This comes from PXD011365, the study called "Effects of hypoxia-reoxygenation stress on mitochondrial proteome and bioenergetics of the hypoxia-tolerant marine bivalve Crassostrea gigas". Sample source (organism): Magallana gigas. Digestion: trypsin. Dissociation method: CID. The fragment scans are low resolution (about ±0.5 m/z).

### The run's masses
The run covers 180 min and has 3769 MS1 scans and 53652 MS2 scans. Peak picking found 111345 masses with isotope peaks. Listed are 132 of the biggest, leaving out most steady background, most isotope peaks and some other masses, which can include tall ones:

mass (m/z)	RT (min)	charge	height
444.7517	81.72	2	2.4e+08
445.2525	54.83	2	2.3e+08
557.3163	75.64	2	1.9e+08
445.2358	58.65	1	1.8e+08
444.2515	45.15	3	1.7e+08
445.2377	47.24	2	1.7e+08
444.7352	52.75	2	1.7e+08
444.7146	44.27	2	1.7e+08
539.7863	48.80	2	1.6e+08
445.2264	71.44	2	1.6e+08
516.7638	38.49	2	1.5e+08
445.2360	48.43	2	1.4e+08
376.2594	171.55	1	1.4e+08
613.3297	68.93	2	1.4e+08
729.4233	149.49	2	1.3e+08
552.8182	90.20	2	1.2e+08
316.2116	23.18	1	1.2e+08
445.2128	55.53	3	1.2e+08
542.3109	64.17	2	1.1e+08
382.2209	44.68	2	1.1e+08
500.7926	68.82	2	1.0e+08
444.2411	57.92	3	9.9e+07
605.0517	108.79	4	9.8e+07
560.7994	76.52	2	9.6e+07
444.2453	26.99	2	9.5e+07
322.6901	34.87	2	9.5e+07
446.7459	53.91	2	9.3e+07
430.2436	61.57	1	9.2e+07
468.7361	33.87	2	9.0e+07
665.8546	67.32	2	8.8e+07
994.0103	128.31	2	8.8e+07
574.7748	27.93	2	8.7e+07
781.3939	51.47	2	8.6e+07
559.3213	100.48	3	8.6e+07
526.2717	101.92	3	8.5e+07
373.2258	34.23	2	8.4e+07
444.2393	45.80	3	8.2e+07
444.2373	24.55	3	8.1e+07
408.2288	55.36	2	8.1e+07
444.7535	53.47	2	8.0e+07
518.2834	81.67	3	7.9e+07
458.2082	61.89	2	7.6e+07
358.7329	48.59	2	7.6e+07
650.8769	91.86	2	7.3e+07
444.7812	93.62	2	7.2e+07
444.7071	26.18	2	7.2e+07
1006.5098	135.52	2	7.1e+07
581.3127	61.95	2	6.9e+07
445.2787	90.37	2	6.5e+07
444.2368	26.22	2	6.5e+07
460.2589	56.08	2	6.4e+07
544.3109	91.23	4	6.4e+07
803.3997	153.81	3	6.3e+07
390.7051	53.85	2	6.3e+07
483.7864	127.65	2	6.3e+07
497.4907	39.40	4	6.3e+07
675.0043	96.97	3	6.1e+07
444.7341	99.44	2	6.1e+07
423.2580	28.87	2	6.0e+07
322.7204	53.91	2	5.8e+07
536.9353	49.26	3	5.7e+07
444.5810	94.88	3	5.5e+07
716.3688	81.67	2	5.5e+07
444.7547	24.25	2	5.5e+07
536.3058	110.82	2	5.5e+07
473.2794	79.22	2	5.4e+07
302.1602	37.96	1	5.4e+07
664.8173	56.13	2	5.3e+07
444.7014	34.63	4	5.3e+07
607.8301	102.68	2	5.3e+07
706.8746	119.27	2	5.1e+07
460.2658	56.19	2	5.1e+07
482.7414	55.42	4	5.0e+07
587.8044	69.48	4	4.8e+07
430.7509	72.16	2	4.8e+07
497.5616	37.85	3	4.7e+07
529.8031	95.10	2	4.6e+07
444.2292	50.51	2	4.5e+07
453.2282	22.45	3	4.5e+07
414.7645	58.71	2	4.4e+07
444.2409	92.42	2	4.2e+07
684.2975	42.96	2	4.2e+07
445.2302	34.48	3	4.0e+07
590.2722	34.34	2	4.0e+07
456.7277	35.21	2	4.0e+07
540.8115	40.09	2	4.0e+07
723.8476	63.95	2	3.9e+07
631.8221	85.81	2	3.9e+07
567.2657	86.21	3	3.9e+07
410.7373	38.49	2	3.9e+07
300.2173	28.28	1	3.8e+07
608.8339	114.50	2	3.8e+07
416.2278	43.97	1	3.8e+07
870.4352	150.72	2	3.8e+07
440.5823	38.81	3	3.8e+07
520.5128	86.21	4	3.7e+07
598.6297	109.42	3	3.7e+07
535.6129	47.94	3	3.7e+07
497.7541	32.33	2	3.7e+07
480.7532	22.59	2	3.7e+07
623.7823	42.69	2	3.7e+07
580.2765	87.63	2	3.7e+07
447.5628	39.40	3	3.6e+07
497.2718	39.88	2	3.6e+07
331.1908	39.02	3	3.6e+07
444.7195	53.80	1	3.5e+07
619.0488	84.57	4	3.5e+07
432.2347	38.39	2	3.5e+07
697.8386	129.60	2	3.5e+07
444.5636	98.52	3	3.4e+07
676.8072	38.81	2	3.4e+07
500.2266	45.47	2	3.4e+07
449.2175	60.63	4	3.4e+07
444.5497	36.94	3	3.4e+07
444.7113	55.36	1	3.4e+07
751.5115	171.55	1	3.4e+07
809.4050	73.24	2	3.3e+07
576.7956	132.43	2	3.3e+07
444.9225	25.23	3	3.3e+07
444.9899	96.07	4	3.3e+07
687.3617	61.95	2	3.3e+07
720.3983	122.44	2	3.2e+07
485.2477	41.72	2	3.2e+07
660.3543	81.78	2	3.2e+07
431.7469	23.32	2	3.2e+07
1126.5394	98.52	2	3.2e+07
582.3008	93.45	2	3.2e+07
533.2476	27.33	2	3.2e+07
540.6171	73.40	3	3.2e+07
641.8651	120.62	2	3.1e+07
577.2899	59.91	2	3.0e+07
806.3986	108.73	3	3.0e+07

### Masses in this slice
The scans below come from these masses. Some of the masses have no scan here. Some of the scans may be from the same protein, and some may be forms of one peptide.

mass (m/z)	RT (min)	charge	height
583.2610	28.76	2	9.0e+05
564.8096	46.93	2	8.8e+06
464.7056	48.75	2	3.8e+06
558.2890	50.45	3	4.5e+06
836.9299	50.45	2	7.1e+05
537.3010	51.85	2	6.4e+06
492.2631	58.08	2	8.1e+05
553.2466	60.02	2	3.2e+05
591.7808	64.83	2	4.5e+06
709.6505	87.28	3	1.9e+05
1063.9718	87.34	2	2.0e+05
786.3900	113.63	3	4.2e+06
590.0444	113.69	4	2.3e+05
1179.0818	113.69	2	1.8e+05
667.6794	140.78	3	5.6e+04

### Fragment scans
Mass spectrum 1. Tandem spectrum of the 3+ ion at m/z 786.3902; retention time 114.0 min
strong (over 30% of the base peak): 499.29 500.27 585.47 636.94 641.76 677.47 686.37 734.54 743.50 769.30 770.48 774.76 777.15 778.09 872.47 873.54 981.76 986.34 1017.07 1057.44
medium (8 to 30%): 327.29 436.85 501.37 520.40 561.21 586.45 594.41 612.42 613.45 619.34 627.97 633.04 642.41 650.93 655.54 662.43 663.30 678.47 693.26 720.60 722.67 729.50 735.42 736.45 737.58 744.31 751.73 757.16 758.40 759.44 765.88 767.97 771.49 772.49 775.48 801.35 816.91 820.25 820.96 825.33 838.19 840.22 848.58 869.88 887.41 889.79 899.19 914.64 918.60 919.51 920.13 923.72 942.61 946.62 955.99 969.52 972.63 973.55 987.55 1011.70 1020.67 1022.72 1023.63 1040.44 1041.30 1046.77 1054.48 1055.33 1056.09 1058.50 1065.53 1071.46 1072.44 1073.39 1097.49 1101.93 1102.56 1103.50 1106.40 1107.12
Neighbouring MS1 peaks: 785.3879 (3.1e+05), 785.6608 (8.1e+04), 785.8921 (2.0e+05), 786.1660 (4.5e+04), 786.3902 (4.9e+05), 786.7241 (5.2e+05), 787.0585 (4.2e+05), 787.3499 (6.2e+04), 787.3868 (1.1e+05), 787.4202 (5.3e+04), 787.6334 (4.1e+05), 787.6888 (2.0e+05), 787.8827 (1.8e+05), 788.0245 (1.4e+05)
Labelled peaks:
561.21  y5
662.43  y6 +T
775.48  y7 +L
872.47  y8 +P
986.34  y9 +N
1057.44  y10 +A
1107.12  y20(2+)
825.33  b8
594.41  b11(2+) +FQS
650.93  b12(2+) +I
686.37  b13(2+) +A
743.50  b14(2+) +N
848.58  b16(2+) +PL
955.99  b18(2+) +TN
873.54  y8 13C
Interpretation: SGPSDMHIFQSIANPLTNQATK
Confidence in the match: 0.99
From: SH3 domain-containing protein (A0A8W8NMK0, Magallana gigas)

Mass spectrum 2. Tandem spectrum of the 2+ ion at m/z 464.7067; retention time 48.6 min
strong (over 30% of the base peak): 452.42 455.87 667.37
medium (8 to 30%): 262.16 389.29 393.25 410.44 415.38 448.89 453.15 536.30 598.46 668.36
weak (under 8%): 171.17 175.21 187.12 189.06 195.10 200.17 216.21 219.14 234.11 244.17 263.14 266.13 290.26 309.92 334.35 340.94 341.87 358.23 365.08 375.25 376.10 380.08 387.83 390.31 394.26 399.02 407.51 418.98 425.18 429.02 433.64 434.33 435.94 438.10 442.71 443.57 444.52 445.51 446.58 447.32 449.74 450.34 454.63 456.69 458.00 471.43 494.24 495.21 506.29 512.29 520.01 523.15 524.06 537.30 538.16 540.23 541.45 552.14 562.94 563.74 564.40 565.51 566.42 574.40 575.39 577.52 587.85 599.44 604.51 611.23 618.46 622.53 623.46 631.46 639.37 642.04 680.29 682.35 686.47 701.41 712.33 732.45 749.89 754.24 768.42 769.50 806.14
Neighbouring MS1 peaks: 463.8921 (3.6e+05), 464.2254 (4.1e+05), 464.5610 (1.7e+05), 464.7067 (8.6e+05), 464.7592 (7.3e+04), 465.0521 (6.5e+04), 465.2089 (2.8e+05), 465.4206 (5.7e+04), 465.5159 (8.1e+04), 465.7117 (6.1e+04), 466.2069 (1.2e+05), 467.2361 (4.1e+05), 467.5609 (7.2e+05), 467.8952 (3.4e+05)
Labelled peaks:
175.21  y1 +R
290.26  y2 +D
389.29  y3 +V
536.30  y4 +F
667.37  y5 +M
768.42  y6 +T
262.16  b2 +C(+57.02)T
393.25  b3 +M
540.23  b4 +F
639.37  b5 +V
244.17  b2-18
375.25  b3-18
234.11  a2
455.87  precursor-18(2+)
390.31  y3 13C
394.26  b3 13C
537.30  y4 13C
668.36  y5 13C
769.50  y6 13C
Interpretation: C(+57.02)TMFVDR
Confidence in the match: 0.90
From: SH3 domain-containing protein (A0A8W8NMK0, Magallana gigas)

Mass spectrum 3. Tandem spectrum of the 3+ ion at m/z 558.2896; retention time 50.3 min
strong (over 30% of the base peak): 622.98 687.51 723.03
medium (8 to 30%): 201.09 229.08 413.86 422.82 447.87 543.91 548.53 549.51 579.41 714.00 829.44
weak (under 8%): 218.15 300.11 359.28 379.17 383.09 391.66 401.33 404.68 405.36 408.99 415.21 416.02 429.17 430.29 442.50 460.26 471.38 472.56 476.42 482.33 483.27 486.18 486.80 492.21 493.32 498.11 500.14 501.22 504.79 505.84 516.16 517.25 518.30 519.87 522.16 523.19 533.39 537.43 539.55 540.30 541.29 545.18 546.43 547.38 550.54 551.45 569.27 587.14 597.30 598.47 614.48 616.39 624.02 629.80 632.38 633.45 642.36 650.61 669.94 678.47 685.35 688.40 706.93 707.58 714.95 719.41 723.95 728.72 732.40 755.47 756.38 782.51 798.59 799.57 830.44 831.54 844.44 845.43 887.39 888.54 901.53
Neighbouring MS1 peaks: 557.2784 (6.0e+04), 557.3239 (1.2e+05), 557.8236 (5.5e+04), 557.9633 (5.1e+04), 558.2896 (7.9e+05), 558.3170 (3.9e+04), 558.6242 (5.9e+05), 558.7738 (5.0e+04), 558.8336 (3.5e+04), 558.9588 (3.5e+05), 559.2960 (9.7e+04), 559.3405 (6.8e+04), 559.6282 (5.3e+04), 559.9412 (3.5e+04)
Labelled peaks:
829.44  y8
415.21  y8(2+)
493.32  y9(2+) +R
543.91  y10(2+) +T
579.41  y11(2+) +A
622.98  y12(2+) +S
687.51  y13(2+) +E
723.03  y14(2+) +A
229.08  b2 +DL
300.11  b3 +A
429.17  b4 +E
516.16  b5 +S
587.14  b6 +A
844.44  b8 +TR
422.82  b8(2+)
545.18  y5-17
714.00  y14-18(2+)
413.86  b8-18(2+)
201.09  a2 or y2-17
430.29  b4 13C
830.44  y8 13C
845.43  b8 13C
Interpretation: DLAESATRPGITQDAK
Confidence in the match: 0.99
From: a variant or close relative of SH3 domain-containing protein (A0A8W8NMK0, Magallana gigas)

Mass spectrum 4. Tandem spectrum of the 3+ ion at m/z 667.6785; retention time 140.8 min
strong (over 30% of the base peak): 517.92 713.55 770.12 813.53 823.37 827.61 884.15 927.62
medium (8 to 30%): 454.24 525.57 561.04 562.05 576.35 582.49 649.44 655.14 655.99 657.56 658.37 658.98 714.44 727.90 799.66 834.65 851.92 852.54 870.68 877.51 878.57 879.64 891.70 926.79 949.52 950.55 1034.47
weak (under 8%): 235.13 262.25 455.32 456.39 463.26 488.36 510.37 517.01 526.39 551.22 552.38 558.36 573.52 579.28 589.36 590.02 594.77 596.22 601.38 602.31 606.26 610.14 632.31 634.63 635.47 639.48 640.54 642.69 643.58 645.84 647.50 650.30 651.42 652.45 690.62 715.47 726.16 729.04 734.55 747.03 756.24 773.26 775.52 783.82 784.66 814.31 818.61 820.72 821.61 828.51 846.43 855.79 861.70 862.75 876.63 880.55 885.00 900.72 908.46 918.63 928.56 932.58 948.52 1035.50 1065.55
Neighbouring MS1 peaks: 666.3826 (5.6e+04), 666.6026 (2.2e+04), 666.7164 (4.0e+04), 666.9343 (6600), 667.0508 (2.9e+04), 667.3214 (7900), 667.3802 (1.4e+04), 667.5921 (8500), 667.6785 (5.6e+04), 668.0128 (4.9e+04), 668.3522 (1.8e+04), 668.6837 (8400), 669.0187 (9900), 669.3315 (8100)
Labelled peaks:
262.25  y2 +DK
652.45  y5 +FKD
1034.47  y9
517.92  y9(2+)
582.49  y10(2+) +E
713.55  y12(2+) +VY
770.12  y13(2+) +L
827.61  y14(2+) +D
884.15  y15(2+) +L
927.62  y16(2+) +S
235.13  b2 +FS
463.26  b4 +LD
576.35  b5 +L
870.68  b15(2+)
949.52  b8-18
1035.50  y9 13C
Interpretation: FSLDLVYEPTAIFKDDK
Confidence in the match: 0.99
From: SH3 domain-containing protein (A0A8W8NMK0, Magallana gigas)

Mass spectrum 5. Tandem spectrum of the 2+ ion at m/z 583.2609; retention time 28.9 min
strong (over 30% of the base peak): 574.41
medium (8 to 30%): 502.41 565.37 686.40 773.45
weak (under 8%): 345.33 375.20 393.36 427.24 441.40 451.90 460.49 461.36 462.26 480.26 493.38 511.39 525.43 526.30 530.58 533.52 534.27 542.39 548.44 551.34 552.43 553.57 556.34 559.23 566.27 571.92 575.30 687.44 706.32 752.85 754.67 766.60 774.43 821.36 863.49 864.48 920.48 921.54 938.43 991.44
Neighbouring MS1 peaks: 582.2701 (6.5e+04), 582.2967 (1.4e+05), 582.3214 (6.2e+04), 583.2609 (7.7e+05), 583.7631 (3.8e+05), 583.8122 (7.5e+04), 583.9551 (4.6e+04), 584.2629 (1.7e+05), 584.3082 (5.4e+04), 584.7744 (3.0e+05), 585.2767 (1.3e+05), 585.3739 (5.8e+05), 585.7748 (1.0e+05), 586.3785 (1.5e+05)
Labelled peaks:
345.33  y3 +GLR
686.40  y6 +PED
773.45  y7 +S
920.48  y8 +M(+15.99)
511.39  y9(2+) +T
393.36  b4
480.26  b5 +S
706.32  b7 +PE
821.36  b8 +D
991.44  b10 +GL
502.41  y9-18(2+)
375.20  b4-18
462.26  b5-18
574.41  precursor-18(2+)
687.44  y6 13C
774.43  y7 13C
921.54  y8 13C
Interpretation: SGTM(+15.99)SPEDGLR
Confidence in the match: 0.99
From: SH3 domain-containing protein (A0A8W8NMK0, Magallana gigas)

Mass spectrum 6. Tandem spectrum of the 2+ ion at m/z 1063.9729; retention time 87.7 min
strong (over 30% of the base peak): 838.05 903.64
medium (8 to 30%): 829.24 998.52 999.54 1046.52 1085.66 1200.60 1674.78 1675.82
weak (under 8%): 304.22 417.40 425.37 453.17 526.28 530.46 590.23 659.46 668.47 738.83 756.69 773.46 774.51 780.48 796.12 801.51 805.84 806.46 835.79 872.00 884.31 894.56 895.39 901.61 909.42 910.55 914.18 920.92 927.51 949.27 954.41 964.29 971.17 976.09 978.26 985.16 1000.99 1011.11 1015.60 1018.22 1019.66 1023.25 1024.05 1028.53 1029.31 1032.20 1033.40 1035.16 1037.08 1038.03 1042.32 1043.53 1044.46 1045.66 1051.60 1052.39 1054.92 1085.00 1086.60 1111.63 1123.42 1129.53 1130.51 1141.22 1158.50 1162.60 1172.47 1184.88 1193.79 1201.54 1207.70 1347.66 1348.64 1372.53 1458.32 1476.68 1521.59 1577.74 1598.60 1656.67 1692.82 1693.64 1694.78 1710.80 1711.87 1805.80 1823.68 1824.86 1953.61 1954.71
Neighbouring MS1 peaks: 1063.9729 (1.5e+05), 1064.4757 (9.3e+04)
Labelled peaks:
417.40  y3 +LER
530.46  y4 +I
659.46  y5 +E
773.46  y6 +N
998.52  y8 +PQ
1085.66  y9 +S
1200.60  y10 +D
1347.66  y11 +M(+15.99)
1674.78  y14 +PTE
838.05  y14(2+)
903.64  y15(2+) +M
985.16  y16(2+) +Y
1028.53  y17(2+) +S
927.51  b8
1042.32  b9 +D
1129.53  b10 +S
1710.80  b15
829.24  y14-18(2+)
894.56  y15-18(2+)
1019.66  y17-18(2+)
1111.63  b10-18
1693.64  b15-17
774.51  y6 13C
999.54  y8 13C
1086.60  y9 13C
1130.51  b10 13C
1201.54  y10 13C
1348.64  y11 13C
1675.82  y14 13C
1694.78  b15-17 13C
1711.87  b15 13C
Interpretation: ASYMPTEM(+15.99)DSPQNEILER
Confidence in the match: 0.99
From: SH3 domain-containing protein (A0A8W8NMK0, Magallana gigas)

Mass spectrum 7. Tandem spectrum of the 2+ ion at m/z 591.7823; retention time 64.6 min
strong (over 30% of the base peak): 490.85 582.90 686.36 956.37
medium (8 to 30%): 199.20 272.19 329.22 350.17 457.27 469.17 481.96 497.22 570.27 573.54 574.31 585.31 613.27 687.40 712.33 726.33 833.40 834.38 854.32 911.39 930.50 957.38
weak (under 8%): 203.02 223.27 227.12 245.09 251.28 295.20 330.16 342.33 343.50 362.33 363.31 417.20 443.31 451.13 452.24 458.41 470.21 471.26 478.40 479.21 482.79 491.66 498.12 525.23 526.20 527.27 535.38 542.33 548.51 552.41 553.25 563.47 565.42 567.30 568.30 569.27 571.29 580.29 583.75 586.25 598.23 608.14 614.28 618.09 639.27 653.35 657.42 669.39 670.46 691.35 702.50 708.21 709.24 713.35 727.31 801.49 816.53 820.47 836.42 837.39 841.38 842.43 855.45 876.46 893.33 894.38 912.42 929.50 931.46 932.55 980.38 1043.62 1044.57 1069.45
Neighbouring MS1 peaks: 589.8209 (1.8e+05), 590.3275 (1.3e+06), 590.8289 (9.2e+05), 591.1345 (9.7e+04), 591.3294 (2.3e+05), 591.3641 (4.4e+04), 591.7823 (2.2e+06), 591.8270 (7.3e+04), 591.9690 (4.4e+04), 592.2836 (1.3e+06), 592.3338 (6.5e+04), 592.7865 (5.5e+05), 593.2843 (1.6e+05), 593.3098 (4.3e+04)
Labelled peaks:
272.19  y2 +PR
329.22  y3 +G
457.27  y4 +Q
585.31  y5 +Q
686.36  y6 +T
833.40  y7 +F
490.85  y8(2+) +F
203.02  b2 +SD
350.17  b3 +F
497.22  b4 +F
598.23  b5 +T
726.33  b6 +Q
854.32  b7 +Q
911.39  b8 +G
568.30  y5-17
669.39  y6-17
481.96  y8-18(2+)
479.21  b4-18
580.29  b5-18
836.42  b7-18
469.17  a4
570.27  a5
582.90  precursor-18(2+)
458.41  y4 13C
498.12  b4 13C
586.25  y5 13C
687.40  y6 13C
727.31  b6 13C
834.38  y7 13C
855.45  b7 13C
912.42  b8 13C
Interpretation: SDFFTQQGPR
Confidence in the match: 0.99
From: SH3 domain-containing protein (A0A8W8NMK0, Magallana gigas)

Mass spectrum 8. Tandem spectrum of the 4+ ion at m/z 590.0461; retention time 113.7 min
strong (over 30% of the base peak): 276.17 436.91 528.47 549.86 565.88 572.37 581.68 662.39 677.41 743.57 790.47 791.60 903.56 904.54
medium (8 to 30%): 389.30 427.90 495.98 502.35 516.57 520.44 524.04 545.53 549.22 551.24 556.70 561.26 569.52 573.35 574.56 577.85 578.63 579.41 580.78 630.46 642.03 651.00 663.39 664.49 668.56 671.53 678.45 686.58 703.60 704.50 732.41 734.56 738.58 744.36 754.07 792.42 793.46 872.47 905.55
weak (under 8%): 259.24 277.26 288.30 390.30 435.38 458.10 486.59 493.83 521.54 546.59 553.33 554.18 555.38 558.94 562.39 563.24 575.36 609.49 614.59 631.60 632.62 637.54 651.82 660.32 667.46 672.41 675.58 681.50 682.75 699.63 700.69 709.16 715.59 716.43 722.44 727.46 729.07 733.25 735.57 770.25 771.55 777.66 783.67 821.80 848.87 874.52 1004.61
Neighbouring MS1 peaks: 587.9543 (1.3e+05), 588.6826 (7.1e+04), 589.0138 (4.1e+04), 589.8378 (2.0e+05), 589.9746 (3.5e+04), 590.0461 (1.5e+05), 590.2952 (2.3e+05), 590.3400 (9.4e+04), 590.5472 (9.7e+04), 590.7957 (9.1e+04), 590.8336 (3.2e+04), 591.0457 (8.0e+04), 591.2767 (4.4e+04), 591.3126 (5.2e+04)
The same neutral mass as scan 1, at another charge and at about the same time. Shared peaks include that scan's b12(2+), b13(2+), b14(2+), y5, y6 and y8.
Labelled peaks:
561.26  y5
662.39  y6 +T
872.47  y8 +PL
436.91  y8(2+)
738.58  y20(3+)
651.00  b12(2+)
686.58  b13(2+) +A
743.57  b14(2+) +N
642.03  b12-18(2+)
734.56  b14-18(2+)
677.41  y18(3+) or b13-18(2+)
663.39  y6 13C
Interpretation: SGPSDMHIFQSIANPLTNQATK
Confidence in the match: 0.95
From: SH3 domain-containing protein (A0A8W8NMK0, Magallana gigas)

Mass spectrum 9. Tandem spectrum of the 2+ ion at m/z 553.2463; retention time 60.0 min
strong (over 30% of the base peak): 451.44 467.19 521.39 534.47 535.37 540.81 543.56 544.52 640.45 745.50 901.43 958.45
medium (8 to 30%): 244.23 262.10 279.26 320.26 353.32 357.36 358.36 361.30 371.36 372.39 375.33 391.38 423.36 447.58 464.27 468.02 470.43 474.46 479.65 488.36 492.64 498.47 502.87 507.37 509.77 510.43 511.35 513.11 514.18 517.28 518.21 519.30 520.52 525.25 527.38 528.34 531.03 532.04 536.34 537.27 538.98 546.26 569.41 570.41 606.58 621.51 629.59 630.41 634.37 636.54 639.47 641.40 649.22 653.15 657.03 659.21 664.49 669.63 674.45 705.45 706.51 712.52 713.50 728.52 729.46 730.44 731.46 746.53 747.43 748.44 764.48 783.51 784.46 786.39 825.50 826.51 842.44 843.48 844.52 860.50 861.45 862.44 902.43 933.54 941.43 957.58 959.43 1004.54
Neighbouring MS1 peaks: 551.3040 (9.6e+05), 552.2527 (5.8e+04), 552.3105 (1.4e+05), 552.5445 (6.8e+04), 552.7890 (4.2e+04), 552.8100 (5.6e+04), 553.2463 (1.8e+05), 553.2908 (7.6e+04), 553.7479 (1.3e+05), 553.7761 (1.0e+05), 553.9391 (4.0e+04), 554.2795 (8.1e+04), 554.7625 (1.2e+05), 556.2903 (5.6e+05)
Labelled peaks:
423.36  y3 +YLK
786.39  y6 +M(+15.99)ES
901.43  y7 +D
451.44  y7(2+)
958.45  y8 +G
467.19  b4
320.26  b3 or y5(2+)
941.43  b8-18 or y8-17
902.43  y7 13C
Interpretation: FGDM(+15.99)ESYLK
Confidence in the match: 0.99
From: SH3 domain-containing protein (A0A8W8NMK0, Magallana gigas)

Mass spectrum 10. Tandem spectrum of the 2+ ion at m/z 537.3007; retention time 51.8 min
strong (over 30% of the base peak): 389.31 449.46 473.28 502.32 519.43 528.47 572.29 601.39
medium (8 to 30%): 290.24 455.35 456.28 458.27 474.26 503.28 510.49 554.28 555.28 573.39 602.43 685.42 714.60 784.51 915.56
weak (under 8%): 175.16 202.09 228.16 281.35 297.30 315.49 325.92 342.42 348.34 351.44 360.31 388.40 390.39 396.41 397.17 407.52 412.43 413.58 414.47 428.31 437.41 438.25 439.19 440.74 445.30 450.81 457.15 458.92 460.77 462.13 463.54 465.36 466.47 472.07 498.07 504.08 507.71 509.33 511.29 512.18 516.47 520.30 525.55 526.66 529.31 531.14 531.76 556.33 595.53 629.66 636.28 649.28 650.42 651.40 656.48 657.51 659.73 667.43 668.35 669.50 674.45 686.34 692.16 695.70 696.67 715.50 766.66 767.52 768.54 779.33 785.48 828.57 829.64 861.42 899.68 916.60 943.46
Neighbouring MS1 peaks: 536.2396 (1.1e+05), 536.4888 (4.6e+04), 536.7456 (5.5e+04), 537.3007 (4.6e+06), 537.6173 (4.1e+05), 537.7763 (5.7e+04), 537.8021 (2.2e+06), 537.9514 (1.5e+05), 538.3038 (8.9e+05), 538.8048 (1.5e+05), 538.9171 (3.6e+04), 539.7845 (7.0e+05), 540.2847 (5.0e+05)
Labelled peaks:
175.16  y1 +R
290.24  y2 +D
389.31  y3 +V
502.32  y4 +I
601.39  y5 +V
714.60  y6 +L
828.57  y7 +N
915.56  y8 +S
458.27  y8(2+)
360.31  b4
473.28  b5 +L
572.29  b6 +V
685.42  b7 +I
784.51  b8 +V
449.46  y8-18(2+)
228.16  b3-18
455.35  b5-18
456.28  b5-17
554.28  b6-18
555.28  b6-17
667.43  b7-18
668.35  b7-17
767.52  b8-17
445.30  a5
528.47  precursor-18(2+)
390.39  y3 13C
457.15  b5-17 13C
474.26  b5 13C
503.28  y4 13C
556.33  b6-17 13C
573.39  b6 13C
602.43  y5 13C
669.50  b7-17 13C
686.34  b7 13C
715.50  y6 13C
785.48  b8 13C
829.64  y7 13C
916.60  y8 13C
Interpretation: ASSNLVIVDR
Confidence in the match: 0.99
From: SH3 domain-containing protein (A0A8W8NMK0, Magallana gigas)

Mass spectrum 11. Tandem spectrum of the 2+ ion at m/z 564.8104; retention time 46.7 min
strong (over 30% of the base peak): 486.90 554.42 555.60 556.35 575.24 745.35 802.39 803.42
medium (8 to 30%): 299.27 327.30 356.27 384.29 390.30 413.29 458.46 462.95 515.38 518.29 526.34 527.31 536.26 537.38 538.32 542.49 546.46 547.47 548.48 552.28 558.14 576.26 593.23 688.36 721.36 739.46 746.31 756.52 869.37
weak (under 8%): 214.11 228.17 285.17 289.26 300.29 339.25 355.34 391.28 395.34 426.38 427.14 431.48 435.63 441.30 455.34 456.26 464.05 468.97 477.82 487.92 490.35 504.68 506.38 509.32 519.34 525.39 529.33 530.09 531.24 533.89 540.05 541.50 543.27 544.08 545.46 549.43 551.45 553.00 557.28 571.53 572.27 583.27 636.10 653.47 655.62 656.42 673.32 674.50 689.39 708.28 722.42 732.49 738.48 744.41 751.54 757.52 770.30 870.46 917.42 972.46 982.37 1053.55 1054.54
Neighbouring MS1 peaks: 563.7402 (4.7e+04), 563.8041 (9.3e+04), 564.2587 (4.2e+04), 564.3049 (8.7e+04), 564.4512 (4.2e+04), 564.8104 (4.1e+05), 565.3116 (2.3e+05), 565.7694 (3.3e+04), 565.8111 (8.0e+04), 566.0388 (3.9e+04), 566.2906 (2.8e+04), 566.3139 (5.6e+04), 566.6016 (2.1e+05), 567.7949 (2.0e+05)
Labelled peaks:
289.26  y2 +NR
390.30  y3 +T
518.29  y4 +Q
575.24  y5 +G
688.36  y6 +L
745.35  y7 +G
802.39  y8 +G
458.46  y9(2+) +L
972.46  y10 +G
486.90  y10(2+)
515.38  y11(2+) +G
214.11  b3 +VGG
327.30  b4 +L
384.29  b5 +G
441.30  b6 +G
554.42  b7 +L
739.46  b9 +GQ
536.26  b7-18
593.23  b8-18
721.36  b9-18
299.27  a4
356.27  a5
413.29  a6
526.34  a7
555.60  precursor-18(2+)
391.28  y3 13C
519.34  y4 13C
537.38  b7-18 13C
576.26  y5 13C
689.39  y6 13C
746.31  y7 13C
803.42  y8 13C
Interpretation: VGGLGGLGQTNR
Confidence in the match: 0.99
From: SH3 domain-containing protein (A0A8W8NMK0, Magallana gigas)

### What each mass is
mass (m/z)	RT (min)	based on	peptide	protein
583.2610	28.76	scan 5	SGTM(+15.99)SPEDGLR	SH3 domain-containing protein (A0A8W8NMK0)
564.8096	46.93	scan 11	VGGLGGLGQTNR	SH3 domain-containing protein (A0A8W8NMK0)
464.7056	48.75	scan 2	C(+57.02)TMFVDR	SH3 domain-containing protein (A0A8W8NMK0)
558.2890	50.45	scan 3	DLAESATRPGITQDAK	a variant or close relative of SH3 domain-containing protein (A0A8W8NMK0)
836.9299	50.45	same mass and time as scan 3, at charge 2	DLAESATRPGITQDAK	a variant or close relative of SH3 domain-containing protein (A0A8W8NMK0)
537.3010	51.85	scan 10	ASSNLVIVDR	SH3 domain-containing protein (A0A8W8NMK0)
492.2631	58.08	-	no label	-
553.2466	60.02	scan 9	FGDM(+15.99)ESYLK	SH3 domain-containing protein (A0A8W8NMK0)
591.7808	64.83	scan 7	SDFFTQQGPR	SH3 domain-containing protein (A0A8W8NMK0)
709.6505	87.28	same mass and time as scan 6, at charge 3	ASYMPTEM(+15.99)DSPQNEILER	SH3 domain-containing protein (A0A8W8NMK0)
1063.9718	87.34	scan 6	ASYMPTEM(+15.99)DSPQNEILER	SH3 domain-containing protein (A0A8W8NMK0)
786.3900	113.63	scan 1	SGPSDMHIFQSIANPLTNQATK	SH3 domain-containing protein (A0A8W8NMK0)
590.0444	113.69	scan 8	SGPSDMHIFQSIANPLTNQATK	SH3 domain-containing protein (A0A8W8NMK0)
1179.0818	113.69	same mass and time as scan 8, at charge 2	SGPSDMHIFQSIANPLTNQATK	SH3 domain-containing protein (A0A8W8NMK0)
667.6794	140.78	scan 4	FSLDLVYEPTAIFKDDK	SH3 domain-containing protein (A0A8W8NMK0)

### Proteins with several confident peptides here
- Scans 1, 2, 3, 4, 5, 6, 7, 8, 9, 10 and 11: 10 peptides of SH3 domain-containing protein (A0A8W8NMK0, Magallana gigas) or of its close relatives.